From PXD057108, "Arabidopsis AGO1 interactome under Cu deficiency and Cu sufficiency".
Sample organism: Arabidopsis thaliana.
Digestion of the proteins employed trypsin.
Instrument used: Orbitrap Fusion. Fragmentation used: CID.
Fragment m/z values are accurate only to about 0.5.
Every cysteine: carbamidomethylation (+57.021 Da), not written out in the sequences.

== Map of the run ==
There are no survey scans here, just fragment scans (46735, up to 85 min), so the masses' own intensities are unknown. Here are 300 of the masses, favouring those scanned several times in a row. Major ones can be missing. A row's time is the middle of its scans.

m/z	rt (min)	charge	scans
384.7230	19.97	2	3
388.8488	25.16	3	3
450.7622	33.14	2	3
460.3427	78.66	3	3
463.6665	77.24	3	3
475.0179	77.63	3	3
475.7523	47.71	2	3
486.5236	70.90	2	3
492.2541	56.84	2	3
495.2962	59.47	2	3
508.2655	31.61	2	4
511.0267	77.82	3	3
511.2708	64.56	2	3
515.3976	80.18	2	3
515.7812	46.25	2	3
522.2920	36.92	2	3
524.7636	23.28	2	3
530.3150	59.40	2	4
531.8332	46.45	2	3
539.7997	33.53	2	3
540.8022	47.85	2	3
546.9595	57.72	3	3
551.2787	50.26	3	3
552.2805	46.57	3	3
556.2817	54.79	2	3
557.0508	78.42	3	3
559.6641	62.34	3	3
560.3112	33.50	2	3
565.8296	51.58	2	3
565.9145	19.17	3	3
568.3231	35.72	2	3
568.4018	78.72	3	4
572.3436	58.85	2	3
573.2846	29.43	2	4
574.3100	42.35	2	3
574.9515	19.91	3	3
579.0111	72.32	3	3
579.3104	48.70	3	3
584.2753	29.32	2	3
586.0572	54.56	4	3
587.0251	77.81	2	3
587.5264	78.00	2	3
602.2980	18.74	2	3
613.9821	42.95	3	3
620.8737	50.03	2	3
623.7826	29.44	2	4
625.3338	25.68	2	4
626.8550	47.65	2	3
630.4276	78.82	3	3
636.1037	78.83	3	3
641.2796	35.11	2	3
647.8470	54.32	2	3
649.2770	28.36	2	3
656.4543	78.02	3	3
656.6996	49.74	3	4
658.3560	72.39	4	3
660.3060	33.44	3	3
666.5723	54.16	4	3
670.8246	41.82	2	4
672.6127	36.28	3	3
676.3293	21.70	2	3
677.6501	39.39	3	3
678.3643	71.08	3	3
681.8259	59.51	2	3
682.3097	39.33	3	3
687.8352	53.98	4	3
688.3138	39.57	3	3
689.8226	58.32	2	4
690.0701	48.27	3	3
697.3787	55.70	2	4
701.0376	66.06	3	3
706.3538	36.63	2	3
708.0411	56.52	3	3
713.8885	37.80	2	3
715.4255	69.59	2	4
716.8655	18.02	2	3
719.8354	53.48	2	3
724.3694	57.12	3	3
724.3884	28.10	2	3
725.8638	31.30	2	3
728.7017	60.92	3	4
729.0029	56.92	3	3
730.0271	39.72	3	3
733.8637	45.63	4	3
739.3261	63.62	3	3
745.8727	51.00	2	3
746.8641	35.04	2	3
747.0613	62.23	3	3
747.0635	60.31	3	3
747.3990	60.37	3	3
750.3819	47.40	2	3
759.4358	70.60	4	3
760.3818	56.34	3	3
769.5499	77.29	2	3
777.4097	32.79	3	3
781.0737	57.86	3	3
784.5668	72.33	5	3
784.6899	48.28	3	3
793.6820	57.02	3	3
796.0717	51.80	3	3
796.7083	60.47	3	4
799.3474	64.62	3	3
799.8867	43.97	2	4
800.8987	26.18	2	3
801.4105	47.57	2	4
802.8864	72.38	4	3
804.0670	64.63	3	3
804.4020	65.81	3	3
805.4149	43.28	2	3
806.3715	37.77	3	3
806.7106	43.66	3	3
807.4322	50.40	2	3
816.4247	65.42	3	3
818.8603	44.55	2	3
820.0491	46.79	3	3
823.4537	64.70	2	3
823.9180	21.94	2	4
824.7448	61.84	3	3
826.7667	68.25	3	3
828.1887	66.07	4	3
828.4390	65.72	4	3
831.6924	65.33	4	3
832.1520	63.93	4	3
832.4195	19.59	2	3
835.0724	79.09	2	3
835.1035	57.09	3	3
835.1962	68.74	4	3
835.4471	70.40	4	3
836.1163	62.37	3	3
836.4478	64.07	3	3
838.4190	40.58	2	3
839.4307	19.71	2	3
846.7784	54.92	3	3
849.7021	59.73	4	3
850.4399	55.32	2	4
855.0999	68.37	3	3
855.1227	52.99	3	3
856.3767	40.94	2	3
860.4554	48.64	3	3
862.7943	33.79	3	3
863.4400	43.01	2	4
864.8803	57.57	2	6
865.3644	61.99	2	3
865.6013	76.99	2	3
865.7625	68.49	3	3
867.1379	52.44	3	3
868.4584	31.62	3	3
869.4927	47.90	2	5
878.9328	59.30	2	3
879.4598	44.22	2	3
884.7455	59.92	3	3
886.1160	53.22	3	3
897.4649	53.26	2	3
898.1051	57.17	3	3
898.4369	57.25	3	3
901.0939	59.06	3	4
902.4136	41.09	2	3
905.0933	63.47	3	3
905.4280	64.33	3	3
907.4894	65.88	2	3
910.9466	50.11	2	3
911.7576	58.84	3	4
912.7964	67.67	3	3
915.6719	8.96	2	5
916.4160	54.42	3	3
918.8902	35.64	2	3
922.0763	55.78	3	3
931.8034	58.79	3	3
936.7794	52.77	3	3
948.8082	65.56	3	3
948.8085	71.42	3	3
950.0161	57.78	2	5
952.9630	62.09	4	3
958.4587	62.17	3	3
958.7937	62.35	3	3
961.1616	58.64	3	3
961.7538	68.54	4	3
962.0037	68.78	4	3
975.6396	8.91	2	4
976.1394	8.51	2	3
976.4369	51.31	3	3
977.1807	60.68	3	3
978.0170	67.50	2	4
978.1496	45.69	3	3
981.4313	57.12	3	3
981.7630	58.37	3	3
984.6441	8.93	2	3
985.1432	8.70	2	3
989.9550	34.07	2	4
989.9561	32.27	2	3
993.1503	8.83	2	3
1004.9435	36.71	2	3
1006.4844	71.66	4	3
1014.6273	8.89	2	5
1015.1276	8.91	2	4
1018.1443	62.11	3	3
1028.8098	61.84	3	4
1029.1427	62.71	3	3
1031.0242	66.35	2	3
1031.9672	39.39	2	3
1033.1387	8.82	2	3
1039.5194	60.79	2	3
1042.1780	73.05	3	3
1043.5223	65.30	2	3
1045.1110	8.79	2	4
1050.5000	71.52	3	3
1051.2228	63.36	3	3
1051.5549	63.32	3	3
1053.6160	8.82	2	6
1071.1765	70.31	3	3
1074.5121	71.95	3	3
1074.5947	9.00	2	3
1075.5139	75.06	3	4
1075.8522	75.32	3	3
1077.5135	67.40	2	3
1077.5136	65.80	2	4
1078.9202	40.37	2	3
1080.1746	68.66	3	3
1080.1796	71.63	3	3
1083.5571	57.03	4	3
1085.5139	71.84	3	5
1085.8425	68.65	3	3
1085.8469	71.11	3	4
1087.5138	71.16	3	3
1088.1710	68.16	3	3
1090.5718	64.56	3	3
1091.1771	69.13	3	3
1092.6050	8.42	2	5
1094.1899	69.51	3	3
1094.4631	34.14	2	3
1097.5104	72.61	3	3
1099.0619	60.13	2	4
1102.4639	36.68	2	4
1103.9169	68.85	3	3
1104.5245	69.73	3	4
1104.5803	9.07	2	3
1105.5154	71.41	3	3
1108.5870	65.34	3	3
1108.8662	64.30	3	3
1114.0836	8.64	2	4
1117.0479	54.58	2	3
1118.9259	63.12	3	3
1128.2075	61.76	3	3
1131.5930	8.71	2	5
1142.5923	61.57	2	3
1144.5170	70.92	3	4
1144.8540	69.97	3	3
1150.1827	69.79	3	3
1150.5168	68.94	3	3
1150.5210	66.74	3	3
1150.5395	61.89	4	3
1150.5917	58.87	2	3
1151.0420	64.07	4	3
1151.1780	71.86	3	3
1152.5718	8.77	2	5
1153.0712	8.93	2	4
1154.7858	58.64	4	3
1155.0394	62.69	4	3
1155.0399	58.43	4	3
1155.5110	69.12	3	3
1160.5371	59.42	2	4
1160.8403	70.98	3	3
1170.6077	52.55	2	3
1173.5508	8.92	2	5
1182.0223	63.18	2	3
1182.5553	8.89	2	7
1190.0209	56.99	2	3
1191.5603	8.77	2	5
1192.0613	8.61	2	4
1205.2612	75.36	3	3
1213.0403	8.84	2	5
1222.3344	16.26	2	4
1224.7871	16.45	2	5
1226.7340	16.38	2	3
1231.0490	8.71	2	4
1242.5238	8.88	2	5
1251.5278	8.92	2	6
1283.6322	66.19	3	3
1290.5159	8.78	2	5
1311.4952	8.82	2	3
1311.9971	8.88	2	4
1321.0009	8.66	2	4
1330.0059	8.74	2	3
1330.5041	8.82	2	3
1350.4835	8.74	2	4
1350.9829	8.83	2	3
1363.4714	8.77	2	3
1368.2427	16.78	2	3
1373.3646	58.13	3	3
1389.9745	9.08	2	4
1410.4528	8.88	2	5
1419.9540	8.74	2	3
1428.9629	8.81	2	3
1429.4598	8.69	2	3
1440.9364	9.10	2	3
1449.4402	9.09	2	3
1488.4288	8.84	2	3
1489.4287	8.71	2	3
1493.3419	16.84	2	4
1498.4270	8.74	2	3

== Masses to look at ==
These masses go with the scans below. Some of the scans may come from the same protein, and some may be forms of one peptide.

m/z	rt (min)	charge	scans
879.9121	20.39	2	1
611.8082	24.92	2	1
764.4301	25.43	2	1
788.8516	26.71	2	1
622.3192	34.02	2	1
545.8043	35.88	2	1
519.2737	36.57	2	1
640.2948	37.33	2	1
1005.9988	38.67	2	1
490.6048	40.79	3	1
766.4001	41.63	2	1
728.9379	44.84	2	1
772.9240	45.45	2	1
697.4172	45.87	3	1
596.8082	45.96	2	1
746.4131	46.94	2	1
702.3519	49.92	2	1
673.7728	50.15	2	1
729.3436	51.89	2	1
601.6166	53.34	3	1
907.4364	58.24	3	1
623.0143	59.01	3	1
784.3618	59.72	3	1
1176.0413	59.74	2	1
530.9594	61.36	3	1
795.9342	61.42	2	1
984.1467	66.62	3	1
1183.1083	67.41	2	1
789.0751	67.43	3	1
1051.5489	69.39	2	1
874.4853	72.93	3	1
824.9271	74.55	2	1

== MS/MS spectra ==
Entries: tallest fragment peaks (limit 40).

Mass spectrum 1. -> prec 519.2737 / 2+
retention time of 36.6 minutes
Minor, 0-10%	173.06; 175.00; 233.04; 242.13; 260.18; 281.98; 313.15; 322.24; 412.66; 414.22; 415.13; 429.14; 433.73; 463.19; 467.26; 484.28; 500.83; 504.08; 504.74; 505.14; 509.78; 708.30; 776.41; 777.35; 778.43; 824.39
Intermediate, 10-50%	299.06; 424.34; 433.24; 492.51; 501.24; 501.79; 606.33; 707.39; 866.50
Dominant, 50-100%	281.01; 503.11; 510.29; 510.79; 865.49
Peak identities: 175.00 -> y1 +R; 322.24 -> y2 +F; 606.33 -> y5 +NGI; 707.39 -> y6 +T; 778.43 -> y7 +A; 865.49 -> y8 +S; 433.24 -> y8++; 173.06 -> b2 +TA; 260.18 -> b3 +S; 424.34 -> y8-H2O++; 242.13 -> b3-H2O; 313.15 -> b4-H2O; 414.22 -> b5-H2O; 510.29 -> p-H2O++; 708.30 -> y6 isotope; 866.50 -> y8 isotope
Top candidate: TASATNGIFR (firm)
Protein: Nucleoporin-like protein (At5g20200, F4K465)

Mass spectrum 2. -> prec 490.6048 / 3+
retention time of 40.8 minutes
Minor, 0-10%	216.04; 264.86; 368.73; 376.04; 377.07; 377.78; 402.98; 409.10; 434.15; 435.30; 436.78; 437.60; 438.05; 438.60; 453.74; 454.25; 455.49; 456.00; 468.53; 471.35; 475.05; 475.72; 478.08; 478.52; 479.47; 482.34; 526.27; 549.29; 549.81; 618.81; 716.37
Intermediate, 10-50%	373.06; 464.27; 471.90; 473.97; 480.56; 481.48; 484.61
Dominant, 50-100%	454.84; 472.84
Peak identities: 373.06 -> y3 +TPR; 716.37 -> y6 +DDI; 216.04 -> b2 +SK; 377.78 -> b7++; 435.30 -> b8++ +D; 549.29 -> b10++ +DI
Top candidate: SKPINLTDDITPR (good)
Protein: Cytochrome P450 72A11 (CYP72A11, Q9LUC9) (or a close relative)

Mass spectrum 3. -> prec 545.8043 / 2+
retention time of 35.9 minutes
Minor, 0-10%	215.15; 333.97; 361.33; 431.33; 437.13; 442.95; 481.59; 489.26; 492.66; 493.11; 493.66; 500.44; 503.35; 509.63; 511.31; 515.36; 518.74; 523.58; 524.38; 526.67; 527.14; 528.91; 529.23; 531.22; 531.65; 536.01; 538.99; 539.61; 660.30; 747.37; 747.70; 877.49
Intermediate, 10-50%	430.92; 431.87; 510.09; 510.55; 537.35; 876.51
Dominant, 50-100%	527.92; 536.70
Peak identities: 361.33 -> y3 +LTK; 660.30 -> y6 +AEV; 747.37 -> y7 +S; 876.51 -> y8 +E; 489.26 -> y9++ +T; 215.15 -> b2 +LT; 430.92 -> b4 +ES; 536.70 -> p-H2O++; 877.49 -> y8 isotope
Top candidate: LTESAEVLTK (firm)
Protein: Pentatricopeptide repeat-containing protein At1g10270 (GRP23, Q9SY69)

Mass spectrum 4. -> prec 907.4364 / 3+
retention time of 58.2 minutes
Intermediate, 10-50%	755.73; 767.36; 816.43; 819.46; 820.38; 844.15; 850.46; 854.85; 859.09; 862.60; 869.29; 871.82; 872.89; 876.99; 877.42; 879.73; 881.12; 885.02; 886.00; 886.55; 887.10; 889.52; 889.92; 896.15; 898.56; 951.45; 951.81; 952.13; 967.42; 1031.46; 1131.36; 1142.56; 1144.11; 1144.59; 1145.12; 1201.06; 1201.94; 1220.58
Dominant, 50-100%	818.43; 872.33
Peak identities: 818.43 -> y8; 1031.46 -> y11 +GGV; 876.99 -> y18++; 967.42 -> b10; 816.43 -> b16++; 951.45 -> b20++; 1144.59 -> b24++; 819.46 -> y8 isotope
Top candidate: SPTPETEGPAPFSYGIGGGVPSSDVSAR isolated at M+1 (tentative)
Protein: RRM domain-containing protein (C24_LOCUS11950, A0A5S9XA36), if the peptide is right

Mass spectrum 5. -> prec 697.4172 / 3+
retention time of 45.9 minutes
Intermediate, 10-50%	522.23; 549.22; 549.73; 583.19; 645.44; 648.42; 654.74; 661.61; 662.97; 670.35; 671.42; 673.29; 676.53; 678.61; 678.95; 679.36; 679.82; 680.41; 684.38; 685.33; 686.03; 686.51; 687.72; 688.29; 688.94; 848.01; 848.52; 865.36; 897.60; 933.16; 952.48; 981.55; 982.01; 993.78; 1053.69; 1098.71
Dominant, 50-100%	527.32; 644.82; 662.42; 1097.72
Peak identities: 1097.72 -> y10; 549.73 -> y10++; 670.35 -> y12++ +NK; 848.01 -> y16++; 897.60 -> y17++ +V; 933.16 -> y18++ +A; 982.01 -> y19++ +P; 654.74 -> y19+++; 865.36 -> b9; 993.78 -> b10 +K; 684.38 -> y6-NH3; 686.51 -> b14-H2O++; 1098.71 -> y10 isotope
Top candidate: KPAVGQGLNKPAEVTLLNIK (good)
Protein: Nuclear pore complex protein NUP98A (NUP98A, Q8RY25)

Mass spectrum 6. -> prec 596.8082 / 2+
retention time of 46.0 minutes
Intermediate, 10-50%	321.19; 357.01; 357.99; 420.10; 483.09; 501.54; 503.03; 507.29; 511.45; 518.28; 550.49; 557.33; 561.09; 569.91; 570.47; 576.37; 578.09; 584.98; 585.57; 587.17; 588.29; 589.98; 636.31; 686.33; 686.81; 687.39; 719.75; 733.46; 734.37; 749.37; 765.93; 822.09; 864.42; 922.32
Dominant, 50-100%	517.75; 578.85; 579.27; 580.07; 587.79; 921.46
Peak identities: 321.19 -> y3 +SSK; 420.10 -> y4 +V; 507.29 -> y5 +S; 636.31 -> y6 +E; 749.37 -> y7 +L; 864.42 -> y8 +D; 921.46 -> y9 +G; 517.75 -> y10++ +L; 557.33 -> b6; 686.33 -> b7 +E; 587.79 -> p-H2O++; 922.32 -> y9 isotope
Top candidate: SALGDLESVSSK (firm)
Protein: Emb1703 (AXX17_At3g56080, A0A178VIL5)

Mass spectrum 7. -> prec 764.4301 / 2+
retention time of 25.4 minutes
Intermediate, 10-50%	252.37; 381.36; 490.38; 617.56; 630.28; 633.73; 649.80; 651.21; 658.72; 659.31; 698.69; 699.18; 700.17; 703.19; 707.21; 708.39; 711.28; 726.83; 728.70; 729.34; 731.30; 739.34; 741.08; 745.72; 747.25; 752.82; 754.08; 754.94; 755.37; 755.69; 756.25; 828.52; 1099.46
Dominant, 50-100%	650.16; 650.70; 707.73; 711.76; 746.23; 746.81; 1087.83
Peak identities: 828.52 -> y8; 1087.83 -> y11 +GSD; 658.72 -> y13++ +VE; 707.73 -> y14++ +V; 700.17 -> b7; 1099.46 -> b11; 739.34 -> b8-H2O; 755.37 -> p-H2O++
Top candidate: IVVEGSDGSVRPGKK (good)
Protein: Emb1703 (AXX17_At3g56080, A0A178VIL5)

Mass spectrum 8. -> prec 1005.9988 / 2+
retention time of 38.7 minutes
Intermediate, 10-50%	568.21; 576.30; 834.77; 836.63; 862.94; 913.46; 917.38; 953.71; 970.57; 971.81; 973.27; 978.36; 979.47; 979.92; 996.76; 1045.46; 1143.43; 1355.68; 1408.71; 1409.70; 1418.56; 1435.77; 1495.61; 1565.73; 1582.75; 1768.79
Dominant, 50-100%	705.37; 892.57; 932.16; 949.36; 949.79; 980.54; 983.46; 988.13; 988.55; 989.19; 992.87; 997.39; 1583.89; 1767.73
Peak identities: 576.30 -> y5; 705.37 -> y6 +E; 1408.71 -> y13; 1495.61 -> y14 +S; 1582.75 -> y15 +S; 862.94 -> y17++ +AA; 1143.43 -> b13; 1435.77 -> b15 +YE; 1767.73 -> b18 +FGK; 1565.73 -> b16-NH3 or y15-NH3; 1409.70 -> y13 isotope; 1768.79 -> b18 isotope
Top candidate: GTQAASSGGNALQYEFGKPK (good)
Protein: Nucleoporin-like protein (At5g20200, F4K465)

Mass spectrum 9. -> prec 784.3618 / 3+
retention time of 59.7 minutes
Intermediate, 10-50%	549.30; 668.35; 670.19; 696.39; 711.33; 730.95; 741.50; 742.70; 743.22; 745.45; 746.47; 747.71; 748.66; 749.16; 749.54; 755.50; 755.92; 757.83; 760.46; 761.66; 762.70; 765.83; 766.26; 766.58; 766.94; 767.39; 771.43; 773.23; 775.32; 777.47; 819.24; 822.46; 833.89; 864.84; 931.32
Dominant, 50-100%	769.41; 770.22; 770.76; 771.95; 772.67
Peak identities: 549.30 -> y5; 696.39 -> y6 +F; 765.83 -> y16++; 711.33 -> b16++
Top candidate: FGPAVGYEGGNGGGNSSFFSSVTR (tentative)
Protein: RRM domain-containing protein (C24_LOCUS11950, A0A5S9XA36), if the peptide is right

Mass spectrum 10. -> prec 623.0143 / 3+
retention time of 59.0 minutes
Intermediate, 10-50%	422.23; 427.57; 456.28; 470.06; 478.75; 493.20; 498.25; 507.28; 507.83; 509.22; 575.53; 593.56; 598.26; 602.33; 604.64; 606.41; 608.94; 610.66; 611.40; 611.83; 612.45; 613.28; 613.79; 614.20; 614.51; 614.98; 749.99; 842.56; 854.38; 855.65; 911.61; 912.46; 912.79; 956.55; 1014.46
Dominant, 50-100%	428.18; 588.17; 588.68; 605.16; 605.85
Peak identities: 854.38 -> y8; 911.61 -> y9 +G; 456.28 -> y9++; 605.85 -> y12++ +DAL; 422.23 -> b8++; 956.55 -> b9 +L; 478.75 -> b9++; 507.28 -> b10++ +G; 612.45 -> b12++ +PL; 912.46 -> y9 isotope
Top candidate: IGRDSQDALGPLVDVALK (good)
Protein: Probable phosphoglucomutase, cytoplasmic 2 (At1g70730, Q9SGC1)

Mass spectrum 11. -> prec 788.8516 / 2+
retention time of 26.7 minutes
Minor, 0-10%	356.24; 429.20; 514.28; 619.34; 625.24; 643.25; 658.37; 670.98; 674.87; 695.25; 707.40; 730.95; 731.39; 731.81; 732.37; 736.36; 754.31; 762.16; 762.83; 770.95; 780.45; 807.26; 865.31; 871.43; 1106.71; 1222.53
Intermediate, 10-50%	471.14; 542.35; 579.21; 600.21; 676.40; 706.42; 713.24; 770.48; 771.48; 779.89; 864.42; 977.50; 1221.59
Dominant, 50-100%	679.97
Peak identities: 619.34 -> y6; 706.42 -> y7 +S; 807.26 -> y8 +T; 864.42 -> y9 +G; 977.50 -> y10 +L; 1106.71 -> y11 +E; 1221.59 -> y12 +D; 679.97 -> y13++ +H; 356.24 -> b3 +SMH; 471.14 -> b4 +D; 600.21 -> b5 +E; 713.24 -> b6 +L; 770.48 -> b7 +G; 871.43 -> b8 +T; 514.28 -> y5-H2O; 670.98 -> y13-H2O++; 736.36 -> y14-H2O++; 695.25 -> b6-H2O; 779.89 -> p-H2O++; 707.40 -> y7 isotope; 865.31 -> y9 isotope; 1222.53 -> y12 isotope
Top candidate: SMHDELGTSSQDAAK (firm)
Protein: Nucleoporin-like protein (At5g20200, F4K465)

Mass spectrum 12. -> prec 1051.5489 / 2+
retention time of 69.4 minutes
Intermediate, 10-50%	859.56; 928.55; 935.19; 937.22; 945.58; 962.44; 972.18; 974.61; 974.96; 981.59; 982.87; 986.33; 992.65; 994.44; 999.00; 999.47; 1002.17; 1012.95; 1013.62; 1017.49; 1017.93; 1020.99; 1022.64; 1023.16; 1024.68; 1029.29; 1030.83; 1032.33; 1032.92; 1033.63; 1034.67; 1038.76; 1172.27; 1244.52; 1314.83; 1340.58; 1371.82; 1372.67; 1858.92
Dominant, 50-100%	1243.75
Peak identities: 1017.49 -> y9; 1243.75 -> y11 +PE; 1314.83 -> y12 +A; 1371.82 -> y13 +G; 859.56 -> b8; 1372.67 -> b13; 1858.92 -> b17
Top candidate: IFVEELGAPESSLLNCVPK (good)
Protein: Probable phosphoglucomutase, cytoplasmic 2 (At1g70730, Q9SGC1)

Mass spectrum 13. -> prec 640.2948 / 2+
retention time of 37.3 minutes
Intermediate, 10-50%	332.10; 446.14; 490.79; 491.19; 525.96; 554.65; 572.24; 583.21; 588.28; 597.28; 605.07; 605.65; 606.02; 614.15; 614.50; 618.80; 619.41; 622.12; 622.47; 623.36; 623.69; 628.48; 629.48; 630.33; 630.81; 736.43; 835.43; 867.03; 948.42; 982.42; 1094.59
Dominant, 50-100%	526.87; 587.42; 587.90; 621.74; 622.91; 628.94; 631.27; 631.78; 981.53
Peak identities: 491.19 -> y5; 622.47 -> y6 +M; 736.43 -> y7 +N; 835.43 -> y8 +V; 948.42 -> y9 +I; 554.65 -> y10++ +C; 583.21 -> y11++ +G; 332.10 -> b3 +NGC; 631.27 -> p-H2O++
Top candidate: NGCIVNMTADGK (firm)
Protein: Presequence protease 1, chloroplastic/mitochondrial (PREP1, Q9LJL3) (or a close relative)

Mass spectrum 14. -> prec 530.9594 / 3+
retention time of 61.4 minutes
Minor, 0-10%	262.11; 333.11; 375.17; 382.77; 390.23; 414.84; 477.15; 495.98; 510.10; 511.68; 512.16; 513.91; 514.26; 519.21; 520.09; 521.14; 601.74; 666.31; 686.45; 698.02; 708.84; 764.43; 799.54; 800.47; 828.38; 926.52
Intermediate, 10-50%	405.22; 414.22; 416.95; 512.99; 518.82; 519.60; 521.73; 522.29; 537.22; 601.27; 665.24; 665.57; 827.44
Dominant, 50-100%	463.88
Peak identities: 390.23 -> y3 +NTR; 537.22 -> y4 +F; 665.24 -> y5 +Q; 333.11 -> y5++; 764.43 -> y6 +V; 382.77 -> y6++; 827.44 -> b7; 414.22 -> b7++; 926.52 -> b8 +V; 463.88 -> b8++; 601.27 -> b10++ +QF; 405.22 -> b7-H2O++; 518.82 -> b9-H2O++; 828.38 -> b7 isotope
Top candidate: RLDLESLVQFNTR (good)
Protein: Nuclear pore complex protein NUP98A (NUP98A, Q8RY25)

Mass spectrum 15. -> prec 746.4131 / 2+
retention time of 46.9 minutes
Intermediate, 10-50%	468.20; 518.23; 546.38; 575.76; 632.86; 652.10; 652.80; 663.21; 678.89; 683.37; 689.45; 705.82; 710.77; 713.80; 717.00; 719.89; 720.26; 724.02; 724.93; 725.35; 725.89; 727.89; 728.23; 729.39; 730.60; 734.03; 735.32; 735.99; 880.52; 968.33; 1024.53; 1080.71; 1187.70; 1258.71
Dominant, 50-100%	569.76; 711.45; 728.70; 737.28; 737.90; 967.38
Peak identities: 468.20 -> y4; 518.23 -> y9++; 575.76 -> y10++ +D; 1024.53 -> b9; 1187.70 -> b10 +Y; 1258.71 -> b11 +A; 737.28 -> p-H2O++
Top candidate: LIDDVRQALYASK (firm)
Protein: 6-phosphogluconate dehydrogenase, decarboxylating 3, chloroplastic (PGD3, Q9FFR3)

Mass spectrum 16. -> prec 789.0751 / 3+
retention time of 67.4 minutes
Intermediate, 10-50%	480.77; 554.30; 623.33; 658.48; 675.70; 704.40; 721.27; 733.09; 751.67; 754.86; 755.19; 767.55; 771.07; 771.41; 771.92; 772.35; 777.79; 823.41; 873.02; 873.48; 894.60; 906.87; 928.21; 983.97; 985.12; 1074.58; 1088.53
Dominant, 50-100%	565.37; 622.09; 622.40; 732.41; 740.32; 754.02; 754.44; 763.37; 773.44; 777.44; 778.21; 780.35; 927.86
Peak identities: 565.37 -> y5; 622.40 -> y6 +G; 721.27 -> y7 +V; 1074.58 -> y11; 906.87 -> y18++; 554.30 -> b5; 823.41 -> b16++
Top candidate: VNNLLNGYAQGFNPAAVGGYGLR (good)
Protein: RRM domain-containing protein (C24_LOCUS11950, A0A5S9XA36)

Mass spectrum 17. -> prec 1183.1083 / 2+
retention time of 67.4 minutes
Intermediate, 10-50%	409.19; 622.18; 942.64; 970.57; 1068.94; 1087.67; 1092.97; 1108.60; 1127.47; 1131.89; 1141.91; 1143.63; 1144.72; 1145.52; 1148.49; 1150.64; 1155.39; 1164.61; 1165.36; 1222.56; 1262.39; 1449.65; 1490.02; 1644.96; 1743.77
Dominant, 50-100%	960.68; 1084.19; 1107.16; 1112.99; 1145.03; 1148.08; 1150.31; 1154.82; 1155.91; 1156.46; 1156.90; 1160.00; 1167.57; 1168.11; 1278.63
Peak identities: 622.18 -> y6; 960.68 -> y10; 1278.63 -> y13 +GFN; 1087.67 -> b10; 1644.96 -> b16; 942.64 -> y10-H2O or b9-NH3
Top candidate: VNNLLNGYAQGFNPAAVGGYGLR (tentative)
Protein: RRM domain-containing protein (C24_LOCUS11950, A0A5S9XA36), if the peptide is right

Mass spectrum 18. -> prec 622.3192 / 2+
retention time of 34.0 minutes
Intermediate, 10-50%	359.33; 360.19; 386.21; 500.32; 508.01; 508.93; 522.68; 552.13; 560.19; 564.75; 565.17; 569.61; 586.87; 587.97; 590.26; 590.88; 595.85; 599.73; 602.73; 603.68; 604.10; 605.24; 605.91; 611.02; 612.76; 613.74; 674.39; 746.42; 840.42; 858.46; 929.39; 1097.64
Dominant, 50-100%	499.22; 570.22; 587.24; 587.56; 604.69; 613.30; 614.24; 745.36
Peak identities: 560.19 -> y6; 674.39 -> y7 +N; 745.36 -> y8 +A; 858.46 -> y9 +I; 929.39 -> y10 +A; 386.21 -> b5; 499.22 -> b6 +I; 570.22 -> b7 +A; 840.42 -> b10 +NGV; 1097.64 -> b13 +DAA; 552.13 -> b7-H2O; 613.30 -> p-H2O++; 500.32 -> b6 isotope; 746.42 -> y8 isotope
Top candidate: GGEAAIANGVDAAK (firm)
Protein: Chaperone DnaJ-domain superfamily protein (SDJ2, A0A1P8B2U5)

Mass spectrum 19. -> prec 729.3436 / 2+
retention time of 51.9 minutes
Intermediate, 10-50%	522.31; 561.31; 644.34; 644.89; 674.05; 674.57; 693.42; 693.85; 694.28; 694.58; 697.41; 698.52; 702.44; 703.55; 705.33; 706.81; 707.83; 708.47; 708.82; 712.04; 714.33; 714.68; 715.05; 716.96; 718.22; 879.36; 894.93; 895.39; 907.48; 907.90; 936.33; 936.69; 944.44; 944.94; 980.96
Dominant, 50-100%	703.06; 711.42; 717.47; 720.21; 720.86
Peak identities: 879.36 -> y11; 936.33 -> y12 +G; 644.34 -> y15++ +FGF; 522.31 -> b5; 705.33 -> b8-H2O; 561.31 -> y7 or b6-H2O; 720.21 -> p-H2O++
Top candidate: GLFGFGGSSSGGGGTGR (good)
Protein: RanBP2-type domain-containing protein (At5g25490, A0A384KQC7)

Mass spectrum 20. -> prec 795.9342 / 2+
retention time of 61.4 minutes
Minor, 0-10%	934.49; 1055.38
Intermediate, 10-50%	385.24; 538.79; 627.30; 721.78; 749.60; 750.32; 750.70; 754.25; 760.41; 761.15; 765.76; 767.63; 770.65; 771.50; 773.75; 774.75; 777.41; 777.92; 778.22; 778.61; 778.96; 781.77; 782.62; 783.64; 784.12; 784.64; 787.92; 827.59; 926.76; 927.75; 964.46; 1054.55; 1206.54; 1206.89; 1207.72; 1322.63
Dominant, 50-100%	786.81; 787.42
Peak identities: 964.46 -> y8; 1206.54 -> y10 +LE; 385.24 -> b3 +RLD; 627.30 -> b5 +LE; 1054.55 -> b9; 786.81 -> p-H2O++; 1055.38 -> b9 isotope
Top candidate: RLDLESLVQFNTR (good)
Protein: Nuclear pore complex protein NUP98A (NUP98A, Q8RY25)

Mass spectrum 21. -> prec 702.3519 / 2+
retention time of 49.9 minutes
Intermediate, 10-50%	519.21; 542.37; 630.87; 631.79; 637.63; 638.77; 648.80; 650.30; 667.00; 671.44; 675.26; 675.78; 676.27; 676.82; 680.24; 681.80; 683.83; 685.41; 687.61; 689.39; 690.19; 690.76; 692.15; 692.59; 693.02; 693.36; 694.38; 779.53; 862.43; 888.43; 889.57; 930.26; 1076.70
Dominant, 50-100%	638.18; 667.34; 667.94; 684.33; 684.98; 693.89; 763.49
Peak identities: 519.21 -> y5; 650.30 -> y6 +M; 763.49 -> y7 +I; 862.43 -> y8 +V; 1076.70 -> y10 +DV; 542.37 -> b5; 693.36 -> p-H2O++
Top candidate: NNVDVVIMDTAGR (good)
Protein: Signal recognition particle subunit SRP54, chloroplastic (FFC, P37107)

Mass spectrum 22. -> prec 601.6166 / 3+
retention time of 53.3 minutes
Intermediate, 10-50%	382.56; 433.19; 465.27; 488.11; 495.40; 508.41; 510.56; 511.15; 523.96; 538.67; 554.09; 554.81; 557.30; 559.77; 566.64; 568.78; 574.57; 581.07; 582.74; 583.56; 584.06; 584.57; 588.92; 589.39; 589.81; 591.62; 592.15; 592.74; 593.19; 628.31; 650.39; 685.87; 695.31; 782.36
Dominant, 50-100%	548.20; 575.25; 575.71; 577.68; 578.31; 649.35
Peak identities: 433.19 -> y4; 548.20 -> y5 +D; 695.31 -> y6 +F; 782.36 -> y7 +S; 465.27 -> y8++ +F; 577.68 -> y10++ +PQ; 649.35 -> b5; 554.81 -> b9++; 628.31 -> b10++ +F; 685.87 -> b11++ +D; 650.39 -> b5 isotope
Top candidate: KDYEIPQFSFDGSNR (good)
Protein: Nucleoporin-like protein (At5g20200, F4K465)

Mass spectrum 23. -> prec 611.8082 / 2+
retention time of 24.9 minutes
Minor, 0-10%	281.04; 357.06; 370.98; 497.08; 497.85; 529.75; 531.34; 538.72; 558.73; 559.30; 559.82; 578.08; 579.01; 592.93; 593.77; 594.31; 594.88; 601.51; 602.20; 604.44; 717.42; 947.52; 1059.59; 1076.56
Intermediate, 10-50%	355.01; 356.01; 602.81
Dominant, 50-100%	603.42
Peak identities: 531.34 -> y4; 717.42 -> y6 +GE; 602.81 -> p-H2O++
Top candidate: QFTEGERVEK (good)
Protein: Nuclear pore complex protein NUP98A (NUP98A, Q8RY25)

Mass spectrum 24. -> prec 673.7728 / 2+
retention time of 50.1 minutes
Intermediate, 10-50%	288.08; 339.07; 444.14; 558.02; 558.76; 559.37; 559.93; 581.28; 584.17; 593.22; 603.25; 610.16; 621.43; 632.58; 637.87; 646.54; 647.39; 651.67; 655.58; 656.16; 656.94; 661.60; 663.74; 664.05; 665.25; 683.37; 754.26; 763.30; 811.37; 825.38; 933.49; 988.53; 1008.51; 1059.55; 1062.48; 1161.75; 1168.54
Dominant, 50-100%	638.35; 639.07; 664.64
Peak identities: 339.07 -> y2 +CC; 610.16 -> y5 +DGV; 754.26 -> y7 +GS; 825.38 -> y8 +A; 593.22 -> b6; 1008.51 -> b11; 1168.54 -> b12 +C; 664.64 -> p-H2O++
Top candidate: ISFSSAGSDGVCC (good)
Protein: Nucleoporin-like protein (At5g20200, F4K465)

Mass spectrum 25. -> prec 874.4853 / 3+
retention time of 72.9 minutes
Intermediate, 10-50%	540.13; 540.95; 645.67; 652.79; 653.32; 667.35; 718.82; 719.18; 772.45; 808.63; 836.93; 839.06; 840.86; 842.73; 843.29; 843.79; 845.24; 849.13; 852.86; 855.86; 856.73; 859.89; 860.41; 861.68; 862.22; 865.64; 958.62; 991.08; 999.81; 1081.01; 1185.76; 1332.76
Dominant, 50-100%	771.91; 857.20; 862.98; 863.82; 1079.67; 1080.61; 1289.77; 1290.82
Peak identities: 1079.67 -> y9; 1289.77 -> y11 +PL; 645.67 -> y11++; 718.82 -> y12++ +F; 843.29 -> b8; 1185.76 -> b11 +ENV; 1332.76 -> b12 +F; 667.35 -> b12++; 771.91 -> b14++ +PL; 1080.61 -> y9 isotope
Top candidate: SAIDKSKIENVFPLPLSNFFQVK (tentative)
Protein: hypothetical protein (AT9943_LOCUS14298, A0A7G2EWY5), if the peptide is right

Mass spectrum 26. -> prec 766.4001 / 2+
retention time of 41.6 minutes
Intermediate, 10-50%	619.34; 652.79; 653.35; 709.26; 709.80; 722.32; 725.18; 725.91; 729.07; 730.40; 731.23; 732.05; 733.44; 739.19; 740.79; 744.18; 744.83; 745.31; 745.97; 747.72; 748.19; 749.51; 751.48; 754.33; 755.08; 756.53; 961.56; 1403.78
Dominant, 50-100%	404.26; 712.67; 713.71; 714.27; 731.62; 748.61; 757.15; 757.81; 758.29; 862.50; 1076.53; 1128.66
Peak identities: 404.26 -> y4; 862.50 -> y8; 961.56 -> y9 +V; 1076.53 -> y10 +D; 1403.78 -> y13 +NNV; 1128.66 -> b10; 653.35 -> b6-NH3; 751.48 -> b7-H2O; 757.81 -> p-H2O++
Top candidate: KNNVDVVIMDTAGR (good)
Protein: Signal recognition particle subunit SRP54, chloroplastic (FFC, P37107)

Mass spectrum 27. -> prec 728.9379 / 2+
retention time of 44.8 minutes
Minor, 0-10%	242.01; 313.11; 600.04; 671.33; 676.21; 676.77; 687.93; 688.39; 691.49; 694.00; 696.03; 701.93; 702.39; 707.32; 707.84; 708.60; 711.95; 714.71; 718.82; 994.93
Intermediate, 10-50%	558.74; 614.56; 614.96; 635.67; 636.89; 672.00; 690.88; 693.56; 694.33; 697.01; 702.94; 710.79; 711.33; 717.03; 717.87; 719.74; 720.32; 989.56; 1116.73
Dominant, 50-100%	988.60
Peak identities: 988.60 -> y8; 1116.73 -> y9 +K; 558.74 -> y9++; 636.89 -> y11++ +GV; 693.56 -> y12++ +L; 242.01 -> b3 +ALG; 313.11 -> a4; 719.74 -> p-H2O++; 989.56 -> y8 isotope
Top candidate: ALGVKPNLVIYNR (good)
Protein: Pentatricopeptide repeat-containing protein At4g16390, chloroplastic (P67, Q8GWE0)

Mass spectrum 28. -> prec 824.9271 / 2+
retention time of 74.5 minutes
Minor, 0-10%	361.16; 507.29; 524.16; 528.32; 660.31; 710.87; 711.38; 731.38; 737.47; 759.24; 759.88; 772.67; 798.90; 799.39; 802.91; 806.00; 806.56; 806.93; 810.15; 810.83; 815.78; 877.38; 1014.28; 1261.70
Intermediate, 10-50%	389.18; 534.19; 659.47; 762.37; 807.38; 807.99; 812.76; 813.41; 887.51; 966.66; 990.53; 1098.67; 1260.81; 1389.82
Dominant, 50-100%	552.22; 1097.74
Peak identities: 659.47 -> y6; 772.67 -> y7 +I; 887.51 -> y8 +D; 1097.74 -> y10 +PI; 1260.81 -> y11 +Y; 389.18 -> b4; 552.22 -> b5 +Y; 762.37 -> b7 +PI; 877.38 -> b8 +D; 990.53 -> b9 +I; 1389.82 -> b13; 534.19 -> b5-H2O; 361.16 -> a4; 524.16 -> a5; 660.31 -> y6 isotope; 1098.67 -> y10 isotope; 1261.70 -> y11 isotope
Top candidate: SSDVYPIDISQLAQL (good)
Protein: GDSL esterase/lipase At1g29660 (At1g29660, Q9C7N5)

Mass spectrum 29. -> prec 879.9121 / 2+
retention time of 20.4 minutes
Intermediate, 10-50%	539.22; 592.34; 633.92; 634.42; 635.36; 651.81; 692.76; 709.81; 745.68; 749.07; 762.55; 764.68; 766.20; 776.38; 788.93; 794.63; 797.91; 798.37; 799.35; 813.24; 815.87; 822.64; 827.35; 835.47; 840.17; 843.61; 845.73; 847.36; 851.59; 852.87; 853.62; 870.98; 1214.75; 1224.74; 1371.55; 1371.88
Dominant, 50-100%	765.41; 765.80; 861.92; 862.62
Peak identities: 692.76 -> y12++; 1371.55 -> b13; 827.35 -> y16-H2O++; 1224.74 -> b12-H2O; 870.98 -> p-H2O++
Top candidate: SSSGGTEHIEKEEPSGK (tentative)
Protein: Emb1703 (AXX17_At3g56080, A0A178VIL5), if the peptide is right

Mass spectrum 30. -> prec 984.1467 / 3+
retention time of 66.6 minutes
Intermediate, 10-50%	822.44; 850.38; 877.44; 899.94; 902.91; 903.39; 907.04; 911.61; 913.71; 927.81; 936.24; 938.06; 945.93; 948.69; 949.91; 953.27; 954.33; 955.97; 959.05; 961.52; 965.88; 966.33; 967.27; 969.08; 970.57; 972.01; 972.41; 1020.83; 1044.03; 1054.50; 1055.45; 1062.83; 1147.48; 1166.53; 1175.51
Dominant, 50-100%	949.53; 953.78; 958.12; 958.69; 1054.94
Peak identities: 822.44 -> y7; 902.91 -> y17++; 1054.94 -> y20++ +GCS; 1175.51 -> y23++ +GAI
Top candidate: FALVGIGAIGCSPNALAQGSEDGTTCVER (fair) or FALVGIGAIGCSPNALAQGSQDGTTCVER isolated at M+1 (speculative)
Protein: GDSL esterase/lipase At1g29660 (At1g29660, Q9C7N5) (or a close relative), if the peptide is right

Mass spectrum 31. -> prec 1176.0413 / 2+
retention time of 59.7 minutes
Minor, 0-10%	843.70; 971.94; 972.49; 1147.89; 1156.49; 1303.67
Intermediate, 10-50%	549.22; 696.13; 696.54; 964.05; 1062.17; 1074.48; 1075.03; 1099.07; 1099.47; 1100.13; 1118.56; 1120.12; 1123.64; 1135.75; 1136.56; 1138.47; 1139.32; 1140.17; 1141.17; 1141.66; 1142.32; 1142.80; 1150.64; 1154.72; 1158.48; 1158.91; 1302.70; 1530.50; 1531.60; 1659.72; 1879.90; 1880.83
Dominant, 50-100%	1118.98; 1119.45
Peak identities: 549.22 -> y5; 696.54 -> y6 +F; 1302.70 -> y13; 1530.50 -> y16 +GGN; 1659.72 -> y17 +E; 1879.90 -> y19 +GY; 1303.67 -> y13 isotope; 1880.83 -> y19 isotope
Top candidate: FGPAVGYEGGNGGGNSSFFSSVTR (good)
Protein: RRM domain-containing protein (C24_LOCUS11950, A0A5S9XA36)

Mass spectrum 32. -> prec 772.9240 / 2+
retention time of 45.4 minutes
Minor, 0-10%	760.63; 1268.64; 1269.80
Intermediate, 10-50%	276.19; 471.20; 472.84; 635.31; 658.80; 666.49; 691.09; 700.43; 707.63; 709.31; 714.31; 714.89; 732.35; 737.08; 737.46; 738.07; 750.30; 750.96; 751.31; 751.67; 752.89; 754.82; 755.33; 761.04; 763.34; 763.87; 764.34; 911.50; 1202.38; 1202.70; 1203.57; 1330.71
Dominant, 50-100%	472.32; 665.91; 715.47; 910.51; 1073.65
Peak identities: 700.43 -> y6; 910.51 -> y8 +PI; 1073.65 -> y9 +Y; 1202.70 -> y10 +E; 1330.71 -> y11 +K; 665.91 -> y11++; 472.32 -> b4; 635.31 -> b5 +Y; 732.35 -> b6 +P; 714.31 -> b6-H2O; 715.47 -> b6-NH3; 763.87 -> p-H2O++; 911.50 -> y8 isotope; 1203.57 -> y10 isotope
Top candidate: TIKEYPIAEDLPR (firm)
Protein: Probable phosphoglucomutase, cytoplasmic 2 (At1g70730, Q9SGC1)

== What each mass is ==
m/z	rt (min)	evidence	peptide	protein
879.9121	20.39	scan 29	SSSGGTEHIEKEEPSGK (uncertain)	Emb1703 (A0A178VIL5), if the peptide is right
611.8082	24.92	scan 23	QFTEGERVEK	NUP98A
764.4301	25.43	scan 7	IVVEGSDGSVRPGKK	Emb1703 (A0A178VIL5)
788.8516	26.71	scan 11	SMHDELGTSSQDAAK	Nucleoporin-like protein (F4K465)
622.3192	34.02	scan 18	GGEAAIANGVDAAK	SDJ2
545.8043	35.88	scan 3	LTESAEVLTK	GRP23
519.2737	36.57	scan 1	TASATNGIFR	Nucleoporin-like protein (F4K465)
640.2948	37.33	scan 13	NGCIVNMTADGK	PREP1 (or a close relative)
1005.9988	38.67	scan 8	GTQAASSGGNALQYEFGKPK	Nucleoporin-like protein (F4K465)
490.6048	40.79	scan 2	SKPINLTDDITPR	CYP72A11 (or a close relative)
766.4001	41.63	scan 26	KNNVDVVIMDTAGR	FFC
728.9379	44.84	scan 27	ALGVKPNLVIYNR	P67
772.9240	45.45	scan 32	TIKEYPIAEDLPR	At1g70730
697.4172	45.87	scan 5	KPAVGQGLNKPAEVTLLNIK	NUP98A
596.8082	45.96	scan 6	SALGDLESVSSK	Emb1703 (A0A178VIL5)
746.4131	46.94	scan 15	LIDDVRQALYASK	PGD3
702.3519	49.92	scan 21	NNVDVVIMDTAGR	FFC
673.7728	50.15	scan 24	ISFSSAGSDGVCC	Nucleoporin-like protein (F4K465)
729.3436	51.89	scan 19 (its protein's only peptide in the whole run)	GLFGFGGSSSGGGGTGR	RanBP2-type domain-containing protein (A0A384KQC7) (rests on one peptide)
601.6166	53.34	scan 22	KDYEIPQFSFDGSNR	Nucleoporin-like protein (F4K465)
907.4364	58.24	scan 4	SPTPETEGPAPFSYGIGGGVPSSDVSAR isolated at M+1 (uncertain)	RRM domain-containing protein (A0A5S9XA36), if the peptide is right
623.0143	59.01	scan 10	IGRDSQDALGPLVDVALK	At1g70730
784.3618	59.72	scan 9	FGPAVGYEGGNGGGNSSFFSSVTR (uncertain)	RRM domain-containing protein (A0A5S9XA36), if the peptide is right
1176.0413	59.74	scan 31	FGPAVGYEGGNGGGNSSFFSSVTR	RRM domain-containing protein (A0A5S9XA36)
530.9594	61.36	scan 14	RLDLESLVQFNTR	NUP98A
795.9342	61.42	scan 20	RLDLESLVQFNTR	NUP98A
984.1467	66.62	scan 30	FALVGIGAIGCSPNALAQGSEDGTTCVER (uncertain)	At1g29660 (or a close relative), if the peptide is right
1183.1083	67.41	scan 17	VNNLLNGYAQGFNPAAVGGYGLR (uncertain)	RRM domain-containing protein (A0A5S9XA36), if the peptide is right
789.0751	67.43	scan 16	VNNLLNGYAQGFNPAAVGGYGLR	RRM domain-containing protein (A0A5S9XA36)
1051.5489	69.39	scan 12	IFVEELGAPESSLLNCVPK	At1g70730
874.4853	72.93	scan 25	SAIDKSKIENVFPLPLSNFFQVK (uncertain)	hypothetical protein (A0A7G2EWY5), if the peptide is right
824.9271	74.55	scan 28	SSDVYPIDISQLAQL	At1g29660

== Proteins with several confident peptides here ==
- Scans 1, 8, 11, 22 and 24: 5 peptides of Nucleoporin-like protein (At5g20200, F4K465). These scans cover residues 551-580, 586-600, 695-709 and 750-762 of its 762 residues.
- Scans 5, 14, 20 and 23: 3 peptides of Nuclear pore complex protein NUP98A (NUP98A, Q8RY25). These scans cover residues 934-946, 957-976 and 985-994 of its 1041 residues.
- Scans 6 and 7: 2 peptides of Emb1703 (AXX17_At3g56080, A0A178VIL5). These scans cover residues 166-177 and 838-852 of its 1123 residues. Scan 29 may belong here too.
- Scans 10, 12 and 32: 3 peptides of Probable phosphoglucomutase, cytoplasmic 2 (At1g70730, Q9SGC1). These scans cover residues 160-172, 241-259 and 551-568 of its 585 residues.
- Scans 16 and 31: 2 peptides of RRM domain-containing protein (C24_LOCUS11950, A0A5S9XA36). These scans cover residues 208-230 and 293-316 of its 521 residues. Scans 4, 9 and 17 may belong here too.
- Scans 21 and 26: 2 peptides of Signal recognition particle subunit SRP54, chloroplastic (FFC, P37107). These scans cover residues 256-269 of its 564 residues.